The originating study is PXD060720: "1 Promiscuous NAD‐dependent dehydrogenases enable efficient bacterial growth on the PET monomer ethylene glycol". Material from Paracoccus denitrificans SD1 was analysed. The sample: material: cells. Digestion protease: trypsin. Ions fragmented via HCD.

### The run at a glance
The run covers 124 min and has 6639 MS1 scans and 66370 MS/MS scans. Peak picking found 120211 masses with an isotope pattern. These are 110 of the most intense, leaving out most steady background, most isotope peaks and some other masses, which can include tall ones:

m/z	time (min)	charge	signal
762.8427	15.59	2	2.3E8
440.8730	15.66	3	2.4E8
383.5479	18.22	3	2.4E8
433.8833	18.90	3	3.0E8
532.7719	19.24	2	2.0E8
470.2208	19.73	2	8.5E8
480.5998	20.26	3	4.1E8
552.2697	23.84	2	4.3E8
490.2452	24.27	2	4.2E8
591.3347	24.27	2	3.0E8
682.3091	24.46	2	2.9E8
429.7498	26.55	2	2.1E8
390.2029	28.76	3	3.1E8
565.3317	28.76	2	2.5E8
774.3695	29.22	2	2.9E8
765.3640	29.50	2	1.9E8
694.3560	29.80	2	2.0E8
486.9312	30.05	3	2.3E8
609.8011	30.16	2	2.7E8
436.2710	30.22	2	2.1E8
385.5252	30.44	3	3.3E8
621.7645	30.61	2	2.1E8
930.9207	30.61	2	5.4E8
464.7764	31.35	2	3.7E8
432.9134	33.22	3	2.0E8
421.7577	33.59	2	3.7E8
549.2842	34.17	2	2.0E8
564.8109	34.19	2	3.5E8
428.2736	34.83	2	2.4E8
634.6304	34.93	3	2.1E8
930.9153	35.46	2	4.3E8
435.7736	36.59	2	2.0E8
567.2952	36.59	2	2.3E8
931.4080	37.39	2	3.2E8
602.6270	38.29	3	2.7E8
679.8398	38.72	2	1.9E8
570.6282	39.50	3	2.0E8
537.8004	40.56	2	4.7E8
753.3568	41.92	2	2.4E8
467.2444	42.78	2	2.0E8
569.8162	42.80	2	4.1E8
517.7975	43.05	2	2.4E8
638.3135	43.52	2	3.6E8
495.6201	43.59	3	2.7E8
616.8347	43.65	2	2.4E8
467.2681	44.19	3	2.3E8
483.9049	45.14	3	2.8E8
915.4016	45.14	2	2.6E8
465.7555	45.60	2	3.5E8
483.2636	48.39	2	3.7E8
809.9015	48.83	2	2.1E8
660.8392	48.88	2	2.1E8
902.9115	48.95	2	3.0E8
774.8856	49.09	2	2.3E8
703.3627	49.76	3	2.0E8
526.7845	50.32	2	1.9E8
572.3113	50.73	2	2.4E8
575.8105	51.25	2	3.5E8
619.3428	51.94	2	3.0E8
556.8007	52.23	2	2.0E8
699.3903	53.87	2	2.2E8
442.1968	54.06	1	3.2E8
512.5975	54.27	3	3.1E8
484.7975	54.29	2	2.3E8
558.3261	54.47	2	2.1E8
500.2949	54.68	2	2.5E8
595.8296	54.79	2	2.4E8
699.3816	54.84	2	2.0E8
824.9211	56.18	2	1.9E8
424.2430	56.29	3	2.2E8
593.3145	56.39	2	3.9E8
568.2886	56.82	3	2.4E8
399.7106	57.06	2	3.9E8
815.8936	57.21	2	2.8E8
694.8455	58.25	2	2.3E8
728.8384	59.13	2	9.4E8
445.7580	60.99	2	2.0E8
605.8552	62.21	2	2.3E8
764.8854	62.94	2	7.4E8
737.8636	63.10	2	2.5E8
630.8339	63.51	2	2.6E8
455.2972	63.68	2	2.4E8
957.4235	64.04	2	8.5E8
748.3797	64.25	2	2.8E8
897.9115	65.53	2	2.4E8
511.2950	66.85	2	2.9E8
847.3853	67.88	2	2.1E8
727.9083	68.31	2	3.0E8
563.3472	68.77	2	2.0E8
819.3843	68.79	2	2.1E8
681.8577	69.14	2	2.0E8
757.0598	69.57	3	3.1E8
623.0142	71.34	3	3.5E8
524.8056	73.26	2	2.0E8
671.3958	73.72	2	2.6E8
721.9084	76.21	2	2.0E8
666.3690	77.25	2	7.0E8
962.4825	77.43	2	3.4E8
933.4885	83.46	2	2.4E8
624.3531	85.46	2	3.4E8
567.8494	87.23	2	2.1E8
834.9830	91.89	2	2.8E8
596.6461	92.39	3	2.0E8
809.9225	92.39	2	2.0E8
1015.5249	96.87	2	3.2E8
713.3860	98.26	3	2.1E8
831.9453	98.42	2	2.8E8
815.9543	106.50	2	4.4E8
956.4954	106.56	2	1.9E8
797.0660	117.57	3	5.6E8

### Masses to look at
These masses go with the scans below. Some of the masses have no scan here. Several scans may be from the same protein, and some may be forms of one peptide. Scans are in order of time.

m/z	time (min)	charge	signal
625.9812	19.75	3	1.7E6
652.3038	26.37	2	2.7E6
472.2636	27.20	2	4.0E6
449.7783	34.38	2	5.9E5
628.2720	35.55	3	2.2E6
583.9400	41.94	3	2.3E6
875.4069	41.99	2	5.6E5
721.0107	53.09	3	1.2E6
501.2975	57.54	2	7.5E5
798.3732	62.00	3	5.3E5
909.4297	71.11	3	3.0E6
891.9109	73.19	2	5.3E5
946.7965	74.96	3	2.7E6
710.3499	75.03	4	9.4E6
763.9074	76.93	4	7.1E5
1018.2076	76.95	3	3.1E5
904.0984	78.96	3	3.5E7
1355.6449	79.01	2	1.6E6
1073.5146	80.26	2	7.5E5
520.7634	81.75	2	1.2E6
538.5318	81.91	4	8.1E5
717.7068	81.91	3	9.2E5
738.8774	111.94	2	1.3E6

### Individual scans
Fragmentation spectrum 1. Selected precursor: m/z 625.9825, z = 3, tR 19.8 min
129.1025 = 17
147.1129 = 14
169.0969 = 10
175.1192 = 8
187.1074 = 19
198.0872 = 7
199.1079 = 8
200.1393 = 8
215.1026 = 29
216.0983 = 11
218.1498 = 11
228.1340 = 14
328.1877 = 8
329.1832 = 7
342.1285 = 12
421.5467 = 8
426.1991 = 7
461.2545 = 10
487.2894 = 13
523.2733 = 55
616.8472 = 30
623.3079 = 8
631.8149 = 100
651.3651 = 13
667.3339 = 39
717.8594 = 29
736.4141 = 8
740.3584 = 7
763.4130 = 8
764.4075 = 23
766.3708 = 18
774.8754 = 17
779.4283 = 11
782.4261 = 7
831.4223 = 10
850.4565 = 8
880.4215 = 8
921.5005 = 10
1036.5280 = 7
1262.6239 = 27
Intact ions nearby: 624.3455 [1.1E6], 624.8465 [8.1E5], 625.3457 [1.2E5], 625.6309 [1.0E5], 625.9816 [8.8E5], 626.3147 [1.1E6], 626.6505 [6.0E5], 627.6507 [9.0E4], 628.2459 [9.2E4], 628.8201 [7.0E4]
Call: VDLNTAPEDAAQKPHNR
Confidence in the match: 0.99
Other contenders: nothing close
From: Formamidase (Pden_3569, A1B7Z3)
Ions assigned:
175.1192 → y1
523.2733 → y4
651.3651 → y5
779.4283 → y6
850.4565 → y7
921.5005 → y8
461.2545 → y8^2
1036.5280 → y9
1262.6239 → y11
631.8149 → y11^2
667.3339 → y12^2
717.8594 → y13^2
774.8754 → y14^2
831.4223 → y15^2
215.1026 → b2
328.1877 → b3
623.3079 → y11-NH3^2
766.3708 → y14-NH3^2
880.4215 → y16-NH3^2
187.1074 → a2
169.0969 → internal AP
198.0872 → internal NT-H2O
200.1393 → internal LN-CO
216.0983 → internal NT
228.1340 → internal LN
329.1832 → internal LNT
342.1285 → internal PED

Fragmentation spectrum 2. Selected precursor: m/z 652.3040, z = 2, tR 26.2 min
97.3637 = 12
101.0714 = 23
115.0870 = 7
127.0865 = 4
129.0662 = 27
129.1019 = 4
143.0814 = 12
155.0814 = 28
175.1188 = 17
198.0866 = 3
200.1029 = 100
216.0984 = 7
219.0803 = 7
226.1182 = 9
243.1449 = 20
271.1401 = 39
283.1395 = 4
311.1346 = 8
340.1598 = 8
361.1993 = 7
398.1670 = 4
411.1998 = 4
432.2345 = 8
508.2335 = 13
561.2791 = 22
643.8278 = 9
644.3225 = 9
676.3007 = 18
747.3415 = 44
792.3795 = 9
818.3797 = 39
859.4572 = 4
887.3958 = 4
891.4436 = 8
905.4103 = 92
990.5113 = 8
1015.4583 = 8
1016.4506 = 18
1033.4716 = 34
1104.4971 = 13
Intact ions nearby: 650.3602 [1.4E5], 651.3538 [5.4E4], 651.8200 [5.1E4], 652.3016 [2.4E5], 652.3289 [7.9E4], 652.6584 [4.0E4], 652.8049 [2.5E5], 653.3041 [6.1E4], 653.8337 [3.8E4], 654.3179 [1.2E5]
Call: GAAAQSAADEAWR
Confidence in the match: 0.99
Other contenders: nothing close
From: Formamidase (Pden_3569, A1B7Z3)
Ions assigned:
175.1188 → y1
361.1993 → y2
432.2345 → y3
561.2791 → y4
676.3007 → y5
747.3415 → y6
818.3797 → y7
905.4103 → y8
1033.4716 → y9
1104.4971 → y10
129.0662 → b2
200.1029 → b3
271.1401 → b4
887.3958 → y8-H2O
1015.4583 → y9-H2O
1016.4506 → y9-NH3
508.2335 → y9-H2O^2
101.0714 → a2
243.1449 → a4
115.0870 → internal AA-CO
143.0814 → internal AA
198.0866 → internal QS-H2O
216.0984 → internal QS

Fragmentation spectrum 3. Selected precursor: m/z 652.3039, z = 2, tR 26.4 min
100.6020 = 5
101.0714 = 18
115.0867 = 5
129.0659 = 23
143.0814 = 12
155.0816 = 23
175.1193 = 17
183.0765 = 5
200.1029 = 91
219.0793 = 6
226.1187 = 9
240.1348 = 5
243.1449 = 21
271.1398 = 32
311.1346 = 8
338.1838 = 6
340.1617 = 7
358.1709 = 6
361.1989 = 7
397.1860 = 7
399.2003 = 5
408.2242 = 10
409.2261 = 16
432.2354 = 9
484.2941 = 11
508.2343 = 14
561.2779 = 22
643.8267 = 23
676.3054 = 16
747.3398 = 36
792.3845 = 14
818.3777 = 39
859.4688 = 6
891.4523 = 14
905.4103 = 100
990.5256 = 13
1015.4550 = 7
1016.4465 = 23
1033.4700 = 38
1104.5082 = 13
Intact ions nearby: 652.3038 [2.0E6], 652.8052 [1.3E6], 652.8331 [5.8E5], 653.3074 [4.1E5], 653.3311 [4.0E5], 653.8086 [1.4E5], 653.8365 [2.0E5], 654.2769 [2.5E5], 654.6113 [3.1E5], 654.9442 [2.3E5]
The same precursor as scan 2 and at about the same time. Recurring here: scan 2's y3, y4, y5, y6, y7, y8, y9 and y10.
Call: GAAAQSAADEAWR
Confidence in the match: 0.99
Other contenders: nothing close
From: Formamidase (Pden_3569, A1B7Z3)
Ions assigned:
175.1193 → y1
361.1989 → y2
432.2354 → y3
561.2779 → y4
676.3054 → y5
747.3398 → y6
818.3777 → y7
905.4103 → y8
1033.4700 → y9
1104.5082 → y10
129.0659 → b2
200.1029 → b3
271.1398 → b4
399.2003 → b5
1015.4550 → y9-H2O
1016.4465 → y9-NH3
508.2343 → y9-H2O^2
101.0714 → a2
243.1449 → a4
115.0867 → internal AA-CO
143.0814 → internal AA
358.1709 → internal AAQS

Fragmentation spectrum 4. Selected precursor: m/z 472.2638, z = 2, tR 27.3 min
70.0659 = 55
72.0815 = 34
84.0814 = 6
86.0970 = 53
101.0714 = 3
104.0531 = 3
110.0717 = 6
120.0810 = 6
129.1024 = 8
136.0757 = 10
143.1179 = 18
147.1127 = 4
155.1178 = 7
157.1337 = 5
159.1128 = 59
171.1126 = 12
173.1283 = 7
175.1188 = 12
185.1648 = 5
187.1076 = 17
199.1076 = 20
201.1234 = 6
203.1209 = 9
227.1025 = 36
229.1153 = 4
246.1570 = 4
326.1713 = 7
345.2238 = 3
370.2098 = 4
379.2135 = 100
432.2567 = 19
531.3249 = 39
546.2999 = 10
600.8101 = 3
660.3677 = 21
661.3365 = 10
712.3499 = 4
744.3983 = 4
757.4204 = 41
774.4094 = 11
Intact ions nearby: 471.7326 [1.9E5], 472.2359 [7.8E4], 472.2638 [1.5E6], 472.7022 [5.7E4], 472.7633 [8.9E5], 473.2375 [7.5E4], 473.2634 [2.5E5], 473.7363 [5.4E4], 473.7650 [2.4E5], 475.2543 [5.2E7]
Call: SVPEVSVAR
Confidence in the match: 0.99
Other contenders: nothing close
From: Formamidase (Pden_3569, A1B7Z3)
Ions assigned:
175.1188 → y1
246.1570 → y2
345.2238 → y3
432.2567 → y4
531.3249 → y5
660.3677 → y6
757.4204 → y7
379.2135 → y7^2
187.1076 → b2
370.2098 → y7-H2O^2
159.1128 → a2
143.1179 → internal VA-CO
171.1126 → internal VA
199.1076 → internal PE-CO
227.1025 → internal PE
326.1713 → internal VPE
70.0659 → imm. P
72.0815 → imm. V

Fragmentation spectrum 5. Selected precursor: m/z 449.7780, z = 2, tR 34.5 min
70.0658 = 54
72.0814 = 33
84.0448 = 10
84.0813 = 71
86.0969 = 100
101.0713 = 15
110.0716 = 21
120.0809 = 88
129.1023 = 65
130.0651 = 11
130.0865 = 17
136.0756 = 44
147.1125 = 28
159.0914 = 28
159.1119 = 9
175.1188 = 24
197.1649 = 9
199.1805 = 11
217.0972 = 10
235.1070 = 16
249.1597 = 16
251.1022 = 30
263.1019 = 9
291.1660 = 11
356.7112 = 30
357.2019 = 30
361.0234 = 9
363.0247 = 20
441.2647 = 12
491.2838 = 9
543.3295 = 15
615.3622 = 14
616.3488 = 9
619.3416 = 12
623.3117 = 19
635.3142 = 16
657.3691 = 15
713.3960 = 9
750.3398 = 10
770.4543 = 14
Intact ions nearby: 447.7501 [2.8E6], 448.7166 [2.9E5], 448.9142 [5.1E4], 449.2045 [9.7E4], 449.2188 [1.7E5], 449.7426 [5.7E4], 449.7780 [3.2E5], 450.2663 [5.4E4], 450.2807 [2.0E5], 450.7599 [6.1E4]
Call: KINPWLK
Confidence in the match: 0.99
Other contenders: nothing close
From: Inner membrane-spanning protein YciB (yciB, A1BA19)
Ions assigned:
147.1125 → y1
543.3295 → y4
657.3691 → y5
770.4543 → y6
129.1023 → y1-H2O
130.0865 → y1-NH3
441.2647 → prec-NH3^2
70.0658 → imm. P
84.0813 → imm. K-NH3
86.0969 → imm. L/I
159.0914 → imm. W

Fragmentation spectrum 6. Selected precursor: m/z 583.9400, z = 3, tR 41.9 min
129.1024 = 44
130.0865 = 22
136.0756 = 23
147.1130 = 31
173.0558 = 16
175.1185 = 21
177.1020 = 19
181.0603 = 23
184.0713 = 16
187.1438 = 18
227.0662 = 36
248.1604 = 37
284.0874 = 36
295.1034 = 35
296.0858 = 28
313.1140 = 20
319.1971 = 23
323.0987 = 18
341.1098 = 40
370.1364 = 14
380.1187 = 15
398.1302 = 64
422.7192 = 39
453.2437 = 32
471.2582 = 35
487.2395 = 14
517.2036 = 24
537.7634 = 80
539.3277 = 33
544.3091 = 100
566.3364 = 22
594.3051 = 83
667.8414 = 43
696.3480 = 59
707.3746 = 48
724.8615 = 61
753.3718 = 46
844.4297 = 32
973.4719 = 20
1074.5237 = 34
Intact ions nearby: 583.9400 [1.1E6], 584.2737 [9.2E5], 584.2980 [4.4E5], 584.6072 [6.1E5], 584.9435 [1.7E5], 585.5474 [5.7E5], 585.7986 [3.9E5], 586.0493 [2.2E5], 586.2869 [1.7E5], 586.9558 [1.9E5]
Call: EN[Deamidated]GGGFLTEHYPQATK
Confidence in the match: 0.90
Other contenders: nothing close
From: Formamidase (Pden_3569, A1B7Z3)
Ions assigned:
147.1130 → y1
248.1604 → y2
319.1971 → y3
544.3091 → y5
707.3746 → y6
844.4297 → y7
422.7192 → y7^2
973.4719 → y8
487.2395 → y8^2
1074.5237 → y9
537.7634 → y9^2
594.3051 → y10^2
667.8414 → y11^2
696.3480 → y12^2
724.8615 → y13^2
753.3718 → y14^2
129.1024 → y1-H2O
130.0865 → y1-NH3
227.0662 → b2-H2O
284.0874 → b3-H2O
341.1098 → b4-H2O
398.1302 → b5-H2O
173.0558 → internal N[Deamidated]G
136.0756 → imm. Y

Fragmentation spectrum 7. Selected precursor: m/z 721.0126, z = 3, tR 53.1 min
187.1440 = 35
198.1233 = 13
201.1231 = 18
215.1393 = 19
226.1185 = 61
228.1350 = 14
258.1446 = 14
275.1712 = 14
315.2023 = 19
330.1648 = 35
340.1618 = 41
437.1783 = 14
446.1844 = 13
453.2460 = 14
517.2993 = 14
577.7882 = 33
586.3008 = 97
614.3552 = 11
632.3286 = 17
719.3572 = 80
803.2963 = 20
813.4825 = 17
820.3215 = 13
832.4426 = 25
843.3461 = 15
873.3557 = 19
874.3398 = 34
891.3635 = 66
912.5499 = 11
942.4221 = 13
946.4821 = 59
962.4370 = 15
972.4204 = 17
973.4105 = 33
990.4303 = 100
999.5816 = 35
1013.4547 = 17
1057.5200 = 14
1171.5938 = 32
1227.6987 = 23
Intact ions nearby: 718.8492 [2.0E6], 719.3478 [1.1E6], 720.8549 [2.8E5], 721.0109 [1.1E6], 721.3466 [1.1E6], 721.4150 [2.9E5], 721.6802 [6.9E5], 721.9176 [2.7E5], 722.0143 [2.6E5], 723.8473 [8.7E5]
Call: QFDHYEAVPQNISDEIQK
Confidence in the match: 0.99
Other contenders: nothing close
From: Elongation factor G (fusA, A1B023)
Ions assigned:
275.1712 → y2
517.2993 → y4
632.3286 → y5
719.3572 → y6
832.4426 → y7
946.4821 → y8
1171.5938 → y10
586.3008 → y10^2
820.3215 → b6
891.3635 → b7
446.1844 → b7^2
990.4303 → b8
258.1446 → y2-NH3
1057.5200 → y9-NH3
577.7882 → y10-NH3^2
803.2963 → b6-NH3
873.3557 → b7-H2O
874.3398 → b7-NH3
437.1783 → b7-H2O^2
972.4204 → b8-H2O
973.4105 → b8-NH3
962.4370 → a8
198.1233 → internal PQ-CO
201.1231 → internal IS
226.1185 → internal PQ
228.1350 → internal NI
340.1618 → internal PQN
453.2460 → internal PQNI

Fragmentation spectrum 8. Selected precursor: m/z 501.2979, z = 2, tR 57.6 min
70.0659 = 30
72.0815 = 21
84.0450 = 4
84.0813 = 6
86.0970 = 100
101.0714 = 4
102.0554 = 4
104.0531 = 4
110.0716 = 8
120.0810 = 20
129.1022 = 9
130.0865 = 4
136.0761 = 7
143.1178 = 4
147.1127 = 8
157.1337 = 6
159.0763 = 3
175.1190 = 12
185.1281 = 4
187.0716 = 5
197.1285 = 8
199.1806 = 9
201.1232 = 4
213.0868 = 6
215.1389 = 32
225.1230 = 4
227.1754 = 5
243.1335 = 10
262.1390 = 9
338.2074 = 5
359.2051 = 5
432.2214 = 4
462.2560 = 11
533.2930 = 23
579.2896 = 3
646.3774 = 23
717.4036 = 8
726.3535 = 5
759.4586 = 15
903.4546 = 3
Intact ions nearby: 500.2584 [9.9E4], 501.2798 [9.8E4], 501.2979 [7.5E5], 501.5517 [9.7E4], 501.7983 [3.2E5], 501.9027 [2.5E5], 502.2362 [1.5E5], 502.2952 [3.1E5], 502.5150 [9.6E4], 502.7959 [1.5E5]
Call: EIILASLDK
Confidence in the match: 0.99
Other contenders: nothing close
From: Penicillin amidase (Pden_4813, A1BBI0)
Ions assigned:
147.1127 → y1
262.1390 → y2
462.2560 → y4
533.2930 → y5
646.3774 → y6
759.4586 → y7
243.1335 → b2
129.1022 → y1-H2O
130.0865 → y1-NH3
225.1230 → b2-H2O
338.2074 → b3-H2O
102.0554 → a1
215.1389 → a2
157.1337 → internal LA-CO
159.0763 → internal AS
185.1281 → internal LA
199.1806 → internal II-CO
201.1232 → internal SL
227.1754 → internal II
84.0450 → imm. E-H2O
84.0813 → imm. K-NH3
86.0970 → imm. L/I

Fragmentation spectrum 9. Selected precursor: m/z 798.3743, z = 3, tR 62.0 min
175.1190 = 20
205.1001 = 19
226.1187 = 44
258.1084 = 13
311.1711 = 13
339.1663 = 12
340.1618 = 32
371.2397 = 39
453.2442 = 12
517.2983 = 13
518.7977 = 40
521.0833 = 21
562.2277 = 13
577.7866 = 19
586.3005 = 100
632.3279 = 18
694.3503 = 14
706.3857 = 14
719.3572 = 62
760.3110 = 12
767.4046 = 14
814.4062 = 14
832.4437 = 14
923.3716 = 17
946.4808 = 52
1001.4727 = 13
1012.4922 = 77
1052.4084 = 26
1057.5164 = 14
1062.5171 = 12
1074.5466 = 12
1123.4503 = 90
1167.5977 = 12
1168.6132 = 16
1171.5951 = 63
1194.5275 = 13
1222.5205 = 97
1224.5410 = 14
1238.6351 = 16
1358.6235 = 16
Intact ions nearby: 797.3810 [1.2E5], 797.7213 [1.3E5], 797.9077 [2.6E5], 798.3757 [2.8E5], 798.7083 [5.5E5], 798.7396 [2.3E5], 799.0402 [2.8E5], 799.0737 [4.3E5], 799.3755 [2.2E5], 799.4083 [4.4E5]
Relative to scan 7, the neutral mass is about 232.09 Da heavier. The peaks in common include that scan's y4, y5, y6, y7, y8, y10 and y10^2. Shifted by that mass, divided by the ion's charge: scan 7's b6 to 1052.4084 (b8 here), b7 to 1123.4503 (b9 here), b7^2 to 562.2277 (b9^2 here), b8 to 1222.5205 (b10 here).
Call: TMQFDHYEAVPQNISDEIQK
Confidence in the match: 0.99
Other contenders: nothing close
From: Elongation factor G (fusA, A1B023)
Ions assigned:
517.2983 → y4
632.3279 → y5
719.3572 → y6
832.4437 → y7
946.4808 → y8
1074.5466 → y9
1171.5951 → y10
586.3005 → y10^2
760.3110 → b6
923.3716 → b7
1052.4084 → b8
1123.4503 → b9
562.2277 → b9^2
1222.5205 → b10
1057.5164 → y9-NH3
577.7866 → y10-NH3^2
205.1001 → a2
1194.5275 → a10
226.1187 → internal PQ
340.1618 → internal PQN
453.2442 → internal PQNI

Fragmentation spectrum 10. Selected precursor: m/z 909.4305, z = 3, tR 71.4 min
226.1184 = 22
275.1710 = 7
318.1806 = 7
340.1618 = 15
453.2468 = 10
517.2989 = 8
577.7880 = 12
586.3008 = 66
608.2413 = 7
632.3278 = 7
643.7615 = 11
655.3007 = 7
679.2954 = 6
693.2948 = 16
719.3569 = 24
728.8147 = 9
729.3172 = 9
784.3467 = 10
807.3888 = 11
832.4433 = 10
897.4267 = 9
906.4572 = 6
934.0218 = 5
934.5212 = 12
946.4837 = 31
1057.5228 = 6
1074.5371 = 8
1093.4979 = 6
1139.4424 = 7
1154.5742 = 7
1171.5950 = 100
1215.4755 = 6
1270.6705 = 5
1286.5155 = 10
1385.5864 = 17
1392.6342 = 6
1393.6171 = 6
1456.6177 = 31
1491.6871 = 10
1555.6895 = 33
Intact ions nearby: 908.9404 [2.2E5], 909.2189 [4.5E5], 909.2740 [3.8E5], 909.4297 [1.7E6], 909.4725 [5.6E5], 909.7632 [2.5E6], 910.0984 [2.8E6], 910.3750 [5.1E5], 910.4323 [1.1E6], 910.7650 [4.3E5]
Against scan 9, this peptide measures about 333.17 Da heavier. The peaks in common include that scan's y4, y5, y6, y7, y8, y9, y10 and y10^2. Moved by the same mass, divided by the ion's charge: that scan's b8 to 1385.5864 (b11 here), b9 to 1456.6177 (b12 here), b9^2 to 728.8147 (b12^2 here), b10 to 1555.6895 (b13 here).
Call: AVFTM[Oxidation]QFDHYEAVPQNISDEIQK
Confidence in the match: 0.99
Other contenders: nothing close
From: Elongation factor G (fusA, A1B023)
Ions assigned:
275.1710 → y2
517.2989 → y4
632.3278 → y5
719.3569 → y6
832.4433 → y7
946.4837 → y8
1074.5371 → y9
1171.5950 → y10
586.3008 → y10^2
1270.6705 → y11
318.1806 → b3
1385.5864 → b11
693.2948 → b11^2
1456.6177 → b12
728.8147 → b12^2
1555.6895 → b13
1057.5228 → y9-NH3
1154.5742 → y10-NH3
577.7880 → y10-NH3^2
1491.6871 → b13-CH4SO
226.1184 → internal PQ
340.1618 → internal PQN
453.2468 → internal PQNI
655.3007 → internal PQNISD
729.3172 → b12^2 M+1

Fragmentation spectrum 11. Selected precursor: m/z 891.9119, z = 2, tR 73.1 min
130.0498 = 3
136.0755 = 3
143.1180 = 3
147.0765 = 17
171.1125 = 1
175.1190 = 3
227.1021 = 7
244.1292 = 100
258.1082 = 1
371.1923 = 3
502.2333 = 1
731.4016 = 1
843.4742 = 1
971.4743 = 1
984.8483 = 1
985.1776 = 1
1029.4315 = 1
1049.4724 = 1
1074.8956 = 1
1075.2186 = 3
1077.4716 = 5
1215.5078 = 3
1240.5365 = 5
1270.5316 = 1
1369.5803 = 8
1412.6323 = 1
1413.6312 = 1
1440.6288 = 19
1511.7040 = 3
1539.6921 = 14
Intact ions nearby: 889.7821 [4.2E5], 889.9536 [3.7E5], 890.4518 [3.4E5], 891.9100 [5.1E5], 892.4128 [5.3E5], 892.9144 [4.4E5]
Call: AVFTMQFDHYEAVPQ
Confidence in the match: 0.99
Other contenders: nothing close
From: Elongation factor G (fusA, A1B023)
Ions assigned:
147.0765 → y1
244.1292 → y2
171.1125 → b2
1077.4716 → b9
1240.5365 → b10
1369.5803 → b11
1440.6288 → b12
1539.6921 → b13
130.0498 → y1-NH3
227.1021 → y2-NH3
143.1180 → a2
1412.6323 → a12
1511.7040 → a13
136.0755 → imm. Y
1413.6312 → a12 M+1

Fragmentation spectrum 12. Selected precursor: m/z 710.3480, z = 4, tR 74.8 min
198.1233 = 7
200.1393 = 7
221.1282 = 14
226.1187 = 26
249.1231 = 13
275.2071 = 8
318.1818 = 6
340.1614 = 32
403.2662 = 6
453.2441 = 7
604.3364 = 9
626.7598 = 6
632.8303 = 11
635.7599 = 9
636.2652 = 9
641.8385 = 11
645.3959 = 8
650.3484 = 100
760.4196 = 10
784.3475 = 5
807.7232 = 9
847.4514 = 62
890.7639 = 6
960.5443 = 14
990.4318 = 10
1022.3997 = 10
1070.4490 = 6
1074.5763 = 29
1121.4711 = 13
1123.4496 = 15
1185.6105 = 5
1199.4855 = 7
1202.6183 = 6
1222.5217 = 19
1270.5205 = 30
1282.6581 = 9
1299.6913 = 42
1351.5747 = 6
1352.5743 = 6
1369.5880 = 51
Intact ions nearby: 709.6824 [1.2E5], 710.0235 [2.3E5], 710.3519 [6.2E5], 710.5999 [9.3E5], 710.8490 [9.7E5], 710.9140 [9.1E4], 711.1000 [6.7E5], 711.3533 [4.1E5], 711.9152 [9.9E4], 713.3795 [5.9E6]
Call: AVFTMQFDHYEAVPQNISDEIQKK
Confidence in the match: 0.90
Other contenders: nothing close
From: Elongation factor G (fusA, A1B023)
Ions assigned:
275.2071 → y2
403.2662 → y3
645.3959 → y5
760.4196 → y6
847.4514 → y7
960.5443 → y8
1074.5763 → y9
1299.6913 → y11
650.3484 → y11^2
318.1818 → b3
1369.5880 → b11
1185.6105 → y10-NH3
1282.6581 → y11-NH3
641.8385 → y11-NH3^2
1222.5217 → b10-H2O
1351.5747 → b11-H2O
1352.5743 → b11-NH3
198.1233 → internal PQ-CO
221.1282 → internal FT-CO
226.1187 → internal PQ
249.1231 → internal FT
340.1614 → internal PQN
453.2441 → internal PQNI

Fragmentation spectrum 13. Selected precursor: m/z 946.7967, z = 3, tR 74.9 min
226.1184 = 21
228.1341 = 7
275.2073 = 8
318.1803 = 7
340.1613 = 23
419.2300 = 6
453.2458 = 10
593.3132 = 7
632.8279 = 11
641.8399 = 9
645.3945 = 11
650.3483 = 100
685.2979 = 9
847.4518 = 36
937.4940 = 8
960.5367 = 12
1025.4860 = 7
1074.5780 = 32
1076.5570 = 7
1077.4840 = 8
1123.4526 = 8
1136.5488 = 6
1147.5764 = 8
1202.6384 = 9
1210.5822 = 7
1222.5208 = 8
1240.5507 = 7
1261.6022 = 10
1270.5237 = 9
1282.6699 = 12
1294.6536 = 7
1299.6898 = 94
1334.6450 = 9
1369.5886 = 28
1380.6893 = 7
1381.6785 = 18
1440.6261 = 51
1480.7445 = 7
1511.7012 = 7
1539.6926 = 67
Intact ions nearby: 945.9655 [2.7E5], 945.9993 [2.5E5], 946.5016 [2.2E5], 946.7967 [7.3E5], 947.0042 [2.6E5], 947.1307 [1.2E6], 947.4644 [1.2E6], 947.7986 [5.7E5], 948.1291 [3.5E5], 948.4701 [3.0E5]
The same neutral mass as scan 12, at another charge and at about the same time. Recurring here: scan 12's b11, y2, y5, y7, y8, y9, y11 and y11^2.
Call: AVFTMQFDHYEAVPQNISDEIQKK
Confidence in the match: 0.99
Other contenders: nothing close
From: Elongation factor G (fusA, A1B023)
Ions assigned:
275.2073 → y2
645.3945 → y5
847.4518 → y7
960.5367 → y8
1074.5780 → y9
1202.6384 → y10
1299.6898 → y11
650.3483 → y11^2
1210.5822 → y20^2
1334.6450 → y22^2
318.1803 → b3
419.2300 → b4
1077.4840 → b9
1240.5507 → b10
1369.5886 → b11
685.2979 → b11^2
1440.6261 → b12
1539.6926 → b13
593.3132 → y10-NH3^2
1282.6699 → y11-NH3
641.8399 → y11-NH3^2
1136.5488 → y19-NH3^2
1511.7012 → a13
226.1184 → internal PQ
228.1341 → internal NI
340.1613 → internal PQN
453.2458 → internal PQNI

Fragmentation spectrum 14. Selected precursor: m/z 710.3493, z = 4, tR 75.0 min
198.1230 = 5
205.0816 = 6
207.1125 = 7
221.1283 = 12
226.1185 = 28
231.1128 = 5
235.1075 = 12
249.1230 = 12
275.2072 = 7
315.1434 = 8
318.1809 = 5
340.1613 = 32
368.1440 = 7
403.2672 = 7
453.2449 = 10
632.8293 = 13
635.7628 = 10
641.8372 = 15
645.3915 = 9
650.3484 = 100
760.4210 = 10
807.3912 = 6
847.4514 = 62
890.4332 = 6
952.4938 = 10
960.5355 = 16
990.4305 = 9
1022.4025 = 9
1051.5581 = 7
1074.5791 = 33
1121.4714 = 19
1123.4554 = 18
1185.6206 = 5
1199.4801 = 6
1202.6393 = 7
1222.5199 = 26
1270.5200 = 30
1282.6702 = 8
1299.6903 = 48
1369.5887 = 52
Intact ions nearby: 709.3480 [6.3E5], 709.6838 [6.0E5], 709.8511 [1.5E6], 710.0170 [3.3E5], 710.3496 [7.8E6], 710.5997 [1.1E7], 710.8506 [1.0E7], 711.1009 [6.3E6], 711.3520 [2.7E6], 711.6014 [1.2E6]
The same neutral mass as scan 13, in a different charge state and at about the same time. Recurring here: that scan's y2, y5, y7, y8, y9, y10, y11 and y11^2.
Call: AVFTMQFDHYEAVPQNISDEIQKK
Confidence in the match: 0.99
Other contenders: nothing close
From: Elongation factor G (fusA, A1B023)
Ions assigned:
275.2072 → y2
403.2672 → y3
645.3915 → y5
760.4210 → y6
847.4514 → y7
960.5355 → y8
1074.5791 → y9
1202.6393 → y10
1299.6903 → y11
650.3484 → y11^2
807.3912 → y20^3
318.1809 → b3
1369.5887 → b11
1185.6206 → y10-NH3
1282.6702 → y11-NH3
641.8372 → y11-NH3^2
198.1230 → internal PQ-CO
221.1283 → internal FT-CO
226.1185 → internal PQ
231.1128 → internal FT-H2O
249.1230 → internal FT
340.1613 → internal PQN
453.2449 → internal PQNI

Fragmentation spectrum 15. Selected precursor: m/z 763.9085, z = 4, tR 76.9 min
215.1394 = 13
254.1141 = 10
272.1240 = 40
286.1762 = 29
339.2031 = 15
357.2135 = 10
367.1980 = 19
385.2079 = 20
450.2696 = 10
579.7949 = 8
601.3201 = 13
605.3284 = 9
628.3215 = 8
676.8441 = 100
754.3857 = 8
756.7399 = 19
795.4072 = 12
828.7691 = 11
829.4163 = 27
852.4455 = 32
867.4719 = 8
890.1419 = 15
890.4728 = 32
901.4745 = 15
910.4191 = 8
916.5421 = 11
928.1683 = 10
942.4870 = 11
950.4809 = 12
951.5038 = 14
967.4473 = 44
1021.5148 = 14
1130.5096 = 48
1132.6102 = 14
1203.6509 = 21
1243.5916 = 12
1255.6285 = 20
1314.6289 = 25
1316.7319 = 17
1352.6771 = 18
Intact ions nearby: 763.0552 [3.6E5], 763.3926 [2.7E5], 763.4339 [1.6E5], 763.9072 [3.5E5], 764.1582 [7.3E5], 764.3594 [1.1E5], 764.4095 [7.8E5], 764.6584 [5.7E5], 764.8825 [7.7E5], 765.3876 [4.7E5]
Call: EAALIATDPNRVPPLAAPPHAATALMGQMK
Confidence in the match: 0.90
Other contenders: nothing close
From: Formamidase (Pden_3569, A1B7Z3)
Ions assigned:
950.4809 → y9
1021.5148 → y10
579.7949 → y11^2
1255.6285 → y12
628.3215 → y12^2
1352.6771 → y13
676.8441 → y13^2
901.4745 → y18^2
601.3201 → y18^3
756.7399 → y22^3
828.7691 → y24^3
852.4455 → y25^3
890.1419 → y26^3
951.5038 → y28^3
272.1240 → b3
385.2079 → b4
942.4870 → y19-NH3^2
254.1141 → b3-H2O
367.1980 → b4-H2O
357.2135 → a4
450.2696 → internal PPLAA
890.4728 → y26^3 M+1
Further peaks fit a co-eluting peptide: TIALYGDYTLADGR, charge 2, m/z 764.89; its peaks: b2 215.1394, b3 286.1762, y9 967.4473, y10 1130.5096, y11 1243.5916, y12 1314.6289

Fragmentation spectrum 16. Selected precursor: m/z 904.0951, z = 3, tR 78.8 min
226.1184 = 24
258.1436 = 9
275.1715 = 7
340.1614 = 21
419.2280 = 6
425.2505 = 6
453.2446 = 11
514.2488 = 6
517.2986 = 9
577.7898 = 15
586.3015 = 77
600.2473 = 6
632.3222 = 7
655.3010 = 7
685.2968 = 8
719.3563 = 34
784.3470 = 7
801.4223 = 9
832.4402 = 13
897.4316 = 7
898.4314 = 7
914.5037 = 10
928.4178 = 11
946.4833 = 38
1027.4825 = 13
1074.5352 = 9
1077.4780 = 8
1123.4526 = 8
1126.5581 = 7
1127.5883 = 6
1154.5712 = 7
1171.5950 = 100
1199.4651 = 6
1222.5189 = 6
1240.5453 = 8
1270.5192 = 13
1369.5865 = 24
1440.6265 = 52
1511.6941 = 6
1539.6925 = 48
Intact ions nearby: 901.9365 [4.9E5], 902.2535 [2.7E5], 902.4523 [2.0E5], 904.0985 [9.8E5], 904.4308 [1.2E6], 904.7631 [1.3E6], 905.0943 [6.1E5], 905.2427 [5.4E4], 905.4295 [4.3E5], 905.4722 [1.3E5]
Relative to scan 10, this peptide measures about 16.01 Da lighter. The peaks in common include that scan's y4, y5, y6, y7, y8, y9, y10 and y10^2. Shifted by that mass, divided by the ion's charge: that scan's b11 to 1369.5865, b11^2 to 685.2968, b12 to 1440.6265, b13 to 1539.6925.
Call: AVFTMQFDHYEAVPQNISDEIQK
Confidence in the match: 0.99
Other contenders: nothing close
From: Elongation factor G (fusA, A1B023)
Ions assigned:
275.1715 → y2
517.2986 → y4
632.3222 → y5
719.3563 → y6
832.4402 → y7
946.4833 → y8
1074.5352 → y9
1171.5950 → y10
586.3015 → y10^2
419.2280 → b4
1077.4780 → b9
1240.5453 → b10
1369.5865 → b11
685.2968 → b11^2
1440.6265 → b12
1539.6925 → b13
258.1436 → y2-NH3
1154.5712 → y10-NH3
577.7898 → y10-NH3^2
1511.6941 → a13
226.1184 → internal PQ
340.1614 → internal PQN
453.2446 → internal PQNI
655.3010 → internal PQNISD

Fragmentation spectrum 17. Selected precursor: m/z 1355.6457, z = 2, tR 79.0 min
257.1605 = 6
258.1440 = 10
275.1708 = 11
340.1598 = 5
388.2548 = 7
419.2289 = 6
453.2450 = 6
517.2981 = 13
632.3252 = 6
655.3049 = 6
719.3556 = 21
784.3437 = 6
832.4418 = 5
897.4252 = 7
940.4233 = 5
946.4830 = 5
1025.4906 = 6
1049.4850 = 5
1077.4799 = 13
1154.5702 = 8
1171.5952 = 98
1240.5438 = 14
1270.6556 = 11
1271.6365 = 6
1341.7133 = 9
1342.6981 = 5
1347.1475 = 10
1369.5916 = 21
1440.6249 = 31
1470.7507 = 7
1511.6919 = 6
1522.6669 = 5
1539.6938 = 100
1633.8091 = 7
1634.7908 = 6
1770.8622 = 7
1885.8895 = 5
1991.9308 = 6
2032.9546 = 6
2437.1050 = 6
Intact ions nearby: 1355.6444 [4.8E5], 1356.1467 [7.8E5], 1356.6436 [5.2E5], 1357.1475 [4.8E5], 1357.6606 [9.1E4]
The same neutral mass as scan 16, in a different charge state and at about the same time. Shared peaks include scan 16's b13, y2, y4, y5, y6, y7, y8 and y10.
Call: AVFTMQFDHYEAVPQNISDEIQK
Confidence in the match: 0.99
Other contenders: nothing close
From: Elongation factor G (fusA, A1B023)
Ions assigned:
275.1708 → y2
388.2548 → y3
517.2981 → y4
632.3252 → y5
719.3556 → y6
832.4418 → y7
946.4830 → y8
1171.5952 → y10
1270.6556 → y11
1470.7507 → y13
1633.8091 → y14
1770.8622 → y15
1885.8895 → y16
2032.9546 → y17
419.2289 → b4
940.4233 → b8
1077.4799 → b9
1240.5438 → b10
1369.5916 → b11
1440.6249 → b12
1539.6938 → b13
1991.9308 → b17
257.1605 → y2-H2O
258.1440 → y2-NH3
1154.5702 → y10-NH3
1522.6669 → b13-NH3
1049.4850 → a9
1511.6919 → a13
340.1598 → internal PQN
453.2450 → internal PQNI
655.3049 → internal PQNISD

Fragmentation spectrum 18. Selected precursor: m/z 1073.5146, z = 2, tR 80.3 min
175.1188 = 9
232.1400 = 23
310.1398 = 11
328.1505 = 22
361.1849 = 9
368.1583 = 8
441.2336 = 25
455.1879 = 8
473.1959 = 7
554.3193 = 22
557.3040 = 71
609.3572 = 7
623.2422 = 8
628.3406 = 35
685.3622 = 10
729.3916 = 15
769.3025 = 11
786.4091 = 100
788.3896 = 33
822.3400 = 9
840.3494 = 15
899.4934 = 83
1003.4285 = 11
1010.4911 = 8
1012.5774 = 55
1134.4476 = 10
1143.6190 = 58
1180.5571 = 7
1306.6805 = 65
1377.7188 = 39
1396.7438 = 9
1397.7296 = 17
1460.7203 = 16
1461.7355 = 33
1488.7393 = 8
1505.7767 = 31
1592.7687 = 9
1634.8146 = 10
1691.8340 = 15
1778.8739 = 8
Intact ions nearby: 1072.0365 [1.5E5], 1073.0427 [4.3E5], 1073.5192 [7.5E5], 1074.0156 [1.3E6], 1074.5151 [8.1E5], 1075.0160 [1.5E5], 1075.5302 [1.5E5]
Call: FGYSGEQAYMILGTAPVEGR
Confidence in the match: 0.99
Other contenders: nothing close
From: Formamidase (Pden_3569, A1B7Z3)
Ions assigned:
175.1188 → y1
232.1400 → y2
361.1849 → y3
557.3040 → y5
628.3406 → y6
729.3916 → y7
786.4091 → y8
899.4934 → y9
1012.5774 → y10
1143.6190 → y11
1306.6805 → y12
1377.7188 → y13
1505.7767 → y14
1634.8146 → y15
1691.8340 → y16
1778.8739 → y17
368.1583 → b3
455.1879 → b4
840.3494 → b8
1134.4476 → b10
1488.7393 → y14-NH3
623.2422 → b6-H2O
822.3400 → b8-H2O
Further peaks fit a co-eluting peptide: PTEILMPALSPTM[Oxidation]EEGTLAK, charge 2, m/z 1073.04; its peaks: b3 328.1505, b4 441.2336, b5 554.3193, b6 685.3622, y14 1460.7203

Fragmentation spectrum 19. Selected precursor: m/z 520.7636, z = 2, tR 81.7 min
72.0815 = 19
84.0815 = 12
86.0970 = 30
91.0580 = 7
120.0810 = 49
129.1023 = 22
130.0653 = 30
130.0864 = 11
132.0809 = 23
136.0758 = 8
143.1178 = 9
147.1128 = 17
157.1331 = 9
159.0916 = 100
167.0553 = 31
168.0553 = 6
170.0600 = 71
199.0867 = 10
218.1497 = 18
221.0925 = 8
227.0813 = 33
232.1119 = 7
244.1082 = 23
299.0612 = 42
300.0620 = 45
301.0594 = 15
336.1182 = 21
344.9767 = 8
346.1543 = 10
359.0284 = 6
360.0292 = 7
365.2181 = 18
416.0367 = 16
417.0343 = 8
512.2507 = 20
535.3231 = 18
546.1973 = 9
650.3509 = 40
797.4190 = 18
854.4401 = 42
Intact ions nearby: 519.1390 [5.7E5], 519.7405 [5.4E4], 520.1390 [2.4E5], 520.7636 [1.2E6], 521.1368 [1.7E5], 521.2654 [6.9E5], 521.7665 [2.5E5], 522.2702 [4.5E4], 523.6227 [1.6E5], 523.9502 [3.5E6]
Call: WGFN[Deamidated]GLFAK
Confidence in the match: 0.99
Other contenders: nothing close
From: Formamidase (Pden_3569, A1B7Z3)
Ions assigned:
147.1128 → y1
218.1497 → y2
365.2181 → y3
535.3231 → y5
650.3509 → y6
797.4190 → y7
854.4401 → y8
244.1082 → b2
129.1023 → y1-H2O
130.0864 → y1-NH3
546.1973 → b5-NH3
512.2507 → prec-NH3^2
84.0815 → imm. K-NH3
86.0970 → imm. L/I
120.0810 → imm. F
159.0916 → imm. W

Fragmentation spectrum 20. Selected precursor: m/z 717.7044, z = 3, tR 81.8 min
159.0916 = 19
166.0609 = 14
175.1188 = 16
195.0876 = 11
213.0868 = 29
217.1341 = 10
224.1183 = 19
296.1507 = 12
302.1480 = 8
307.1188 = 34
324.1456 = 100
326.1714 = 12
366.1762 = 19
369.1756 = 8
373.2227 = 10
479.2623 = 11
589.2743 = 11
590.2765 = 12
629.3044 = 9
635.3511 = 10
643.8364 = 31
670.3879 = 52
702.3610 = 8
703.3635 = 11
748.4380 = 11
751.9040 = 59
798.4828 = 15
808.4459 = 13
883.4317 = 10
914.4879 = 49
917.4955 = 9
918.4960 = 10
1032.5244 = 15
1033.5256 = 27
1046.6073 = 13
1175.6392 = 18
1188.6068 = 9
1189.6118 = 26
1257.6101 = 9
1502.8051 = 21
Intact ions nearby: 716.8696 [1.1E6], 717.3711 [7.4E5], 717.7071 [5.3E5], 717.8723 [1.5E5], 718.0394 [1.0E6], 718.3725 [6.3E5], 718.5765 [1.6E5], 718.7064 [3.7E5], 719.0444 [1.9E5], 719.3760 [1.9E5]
Call: WHPDIPMVETFKPGEVLR
Confidence in the match: 0.90
Other contenders: nothing close
From: Formamidase (Pden_3569, A1B7Z3)
Ions assigned:
175.1188 → y1
670.3879 → y6
798.4828 → y7
1046.6073 → y9
1175.6392 → y10
1502.8051 → y13
751.9040 → y13^2
808.4459 → y14^2
914.4879 → y16^2
324.1456 → b2
296.1507 → a2
213.0868 → internal PD
326.1714 → internal PDI
373.2227 → internal FKP
159.0916 → imm. W
Further peaks fit a co-eluting peptide: FPGVDTLLGPEMR, charge 2, m/z 716.37; its peaks: b3 302.1480, y5 589.2743, y6 702.3610, b12 1257.6101

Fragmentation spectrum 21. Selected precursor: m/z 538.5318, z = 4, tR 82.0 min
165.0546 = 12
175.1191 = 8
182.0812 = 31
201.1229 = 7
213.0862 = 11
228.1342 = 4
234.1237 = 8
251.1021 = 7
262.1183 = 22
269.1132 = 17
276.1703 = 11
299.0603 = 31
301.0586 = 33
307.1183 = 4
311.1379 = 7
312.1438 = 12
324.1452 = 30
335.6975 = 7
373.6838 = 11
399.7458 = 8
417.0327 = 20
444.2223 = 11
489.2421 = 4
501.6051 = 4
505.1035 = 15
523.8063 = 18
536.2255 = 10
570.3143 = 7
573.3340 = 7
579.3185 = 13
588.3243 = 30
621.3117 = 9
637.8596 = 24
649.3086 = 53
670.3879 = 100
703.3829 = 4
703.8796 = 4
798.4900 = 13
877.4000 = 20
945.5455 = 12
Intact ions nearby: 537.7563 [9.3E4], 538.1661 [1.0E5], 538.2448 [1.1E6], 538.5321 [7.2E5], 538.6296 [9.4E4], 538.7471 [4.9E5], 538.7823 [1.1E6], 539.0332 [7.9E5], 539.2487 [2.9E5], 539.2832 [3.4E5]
Same neutral mass as scan 20, in a different charge state and at about the same time. Recurring here: scan 20's b2, y1, y6 and y7.
Call: WHPDIPMVETFKPGEVLR
Confidence in the match: 0.99
Other contenders: nothing close
From: Formamidase (Pden_3569, A1B7Z3)
Ions assigned:
175.1191 → y1
573.3340 → y5
670.3879 → y6
335.6975 → y6^2
798.4900 → y7
399.7458 → y7^2
945.5455 → y8
523.8063 → y9^2
588.3243 → y10^2
637.8596 → y11^2
703.3829 → y12^2
501.6051 → y13^3
324.1452 → b2
536.2255 → b4
649.3086 → b5
373.6838 → b6^2
877.4000 → b7
579.3185 → y10-H2O^2
621.3117 → a5
213.0862 → internal PD
276.1703 → internal FK
703.8796 → y12^2 M+1

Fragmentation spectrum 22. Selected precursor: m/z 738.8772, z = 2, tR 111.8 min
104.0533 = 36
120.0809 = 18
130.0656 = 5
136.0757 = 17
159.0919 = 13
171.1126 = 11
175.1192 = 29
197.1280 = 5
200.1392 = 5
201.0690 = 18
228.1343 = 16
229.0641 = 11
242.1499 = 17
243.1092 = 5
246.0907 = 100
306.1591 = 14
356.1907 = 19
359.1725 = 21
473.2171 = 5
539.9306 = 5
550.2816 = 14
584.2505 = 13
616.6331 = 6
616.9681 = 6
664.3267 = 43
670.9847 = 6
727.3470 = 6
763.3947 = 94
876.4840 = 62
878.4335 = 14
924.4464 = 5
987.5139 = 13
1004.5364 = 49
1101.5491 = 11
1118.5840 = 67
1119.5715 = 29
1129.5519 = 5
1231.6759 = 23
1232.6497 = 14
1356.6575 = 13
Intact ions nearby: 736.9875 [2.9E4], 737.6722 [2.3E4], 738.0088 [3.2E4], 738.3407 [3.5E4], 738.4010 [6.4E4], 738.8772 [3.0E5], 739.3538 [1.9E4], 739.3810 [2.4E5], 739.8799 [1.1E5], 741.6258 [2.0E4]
Call: unassigned

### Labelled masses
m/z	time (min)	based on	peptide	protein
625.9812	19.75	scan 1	VDLNTAPEDAAQKPHNR	Formamidase (A1B7Z3)
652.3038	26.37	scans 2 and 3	GAAAQSAADEAWR	Formamidase (A1B7Z3)
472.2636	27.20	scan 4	SVPEVSVAR	Formamidase (A1B7Z3)
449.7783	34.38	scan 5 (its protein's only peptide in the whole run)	KINPWLK	yciB (rests on one peptide)
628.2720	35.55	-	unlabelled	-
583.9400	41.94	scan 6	EN[Deamidated]GGGFLTEHYPQATK	Formamidase (A1B7Z3)
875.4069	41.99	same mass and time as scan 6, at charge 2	EN[Deamidated]GGGFLTEHYPQATK	Formamidase (A1B7Z3)
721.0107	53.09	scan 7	QFDHYEAVPQNISDEIQK	fusA
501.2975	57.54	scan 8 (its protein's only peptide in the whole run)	EIILASLDK	Penicillin amidase (A1BBI0) (rests on one peptide)
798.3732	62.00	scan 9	TMQFDHYEAVPQNISDEIQK	fusA
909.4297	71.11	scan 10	AVFTM[Oxidation]QFDHYEAVPQNISDEIQK	fusA
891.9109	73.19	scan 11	AVFTMQFDHYEAVPQ	fusA
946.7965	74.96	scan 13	AVFTMQFDHYEAVPQNISDEIQKK	fusA
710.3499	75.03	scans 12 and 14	AVFTMQFDHYEAVPQNISDEIQKK	fusA
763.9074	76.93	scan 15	EAALIATDPNRVPPLAAPPHAATALMGQMK	Formamidase (A1B7Z3)
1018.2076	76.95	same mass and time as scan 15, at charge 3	EAALIATDPNRVPPLAAPPHAATALMGQMK	Formamidase (A1B7Z3)
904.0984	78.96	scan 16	AVFTMQFDHYEAVPQNISDEIQK	fusA
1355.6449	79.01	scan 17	AVFTMQFDHYEAVPQNISDEIQK	fusA
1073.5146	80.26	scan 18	FGYSGEQAYMILGTAPVEGR	Formamidase (A1B7Z3)
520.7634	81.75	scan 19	WGFN[Deamidated]GLFAK	Formamidase (A1B7Z3)
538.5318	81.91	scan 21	WHPDIPMVETFKPGEVLR	Formamidase (A1B7Z3)
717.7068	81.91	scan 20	WHPDIPMVETFKPGEVLR	Formamidase (A1B7Z3)
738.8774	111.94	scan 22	unlabelled	-

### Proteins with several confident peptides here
- Scans 1, 2, 3, 4, 6, 15, 18, 19, 20 and 21: 8 peptides of Formamidase (Pden_3569, A1B7Z3). These scans cover residues 8-42, 103-127, 172-214, 344-363 and 398-406 of its 408 residues.
- Scans 7, 9, 10, 11, 12, 13, 14, 16 and 17: 5 peptides of Elongation factor G (fusA, A1B023). These scans cover residues 682-705 of its 707 residues.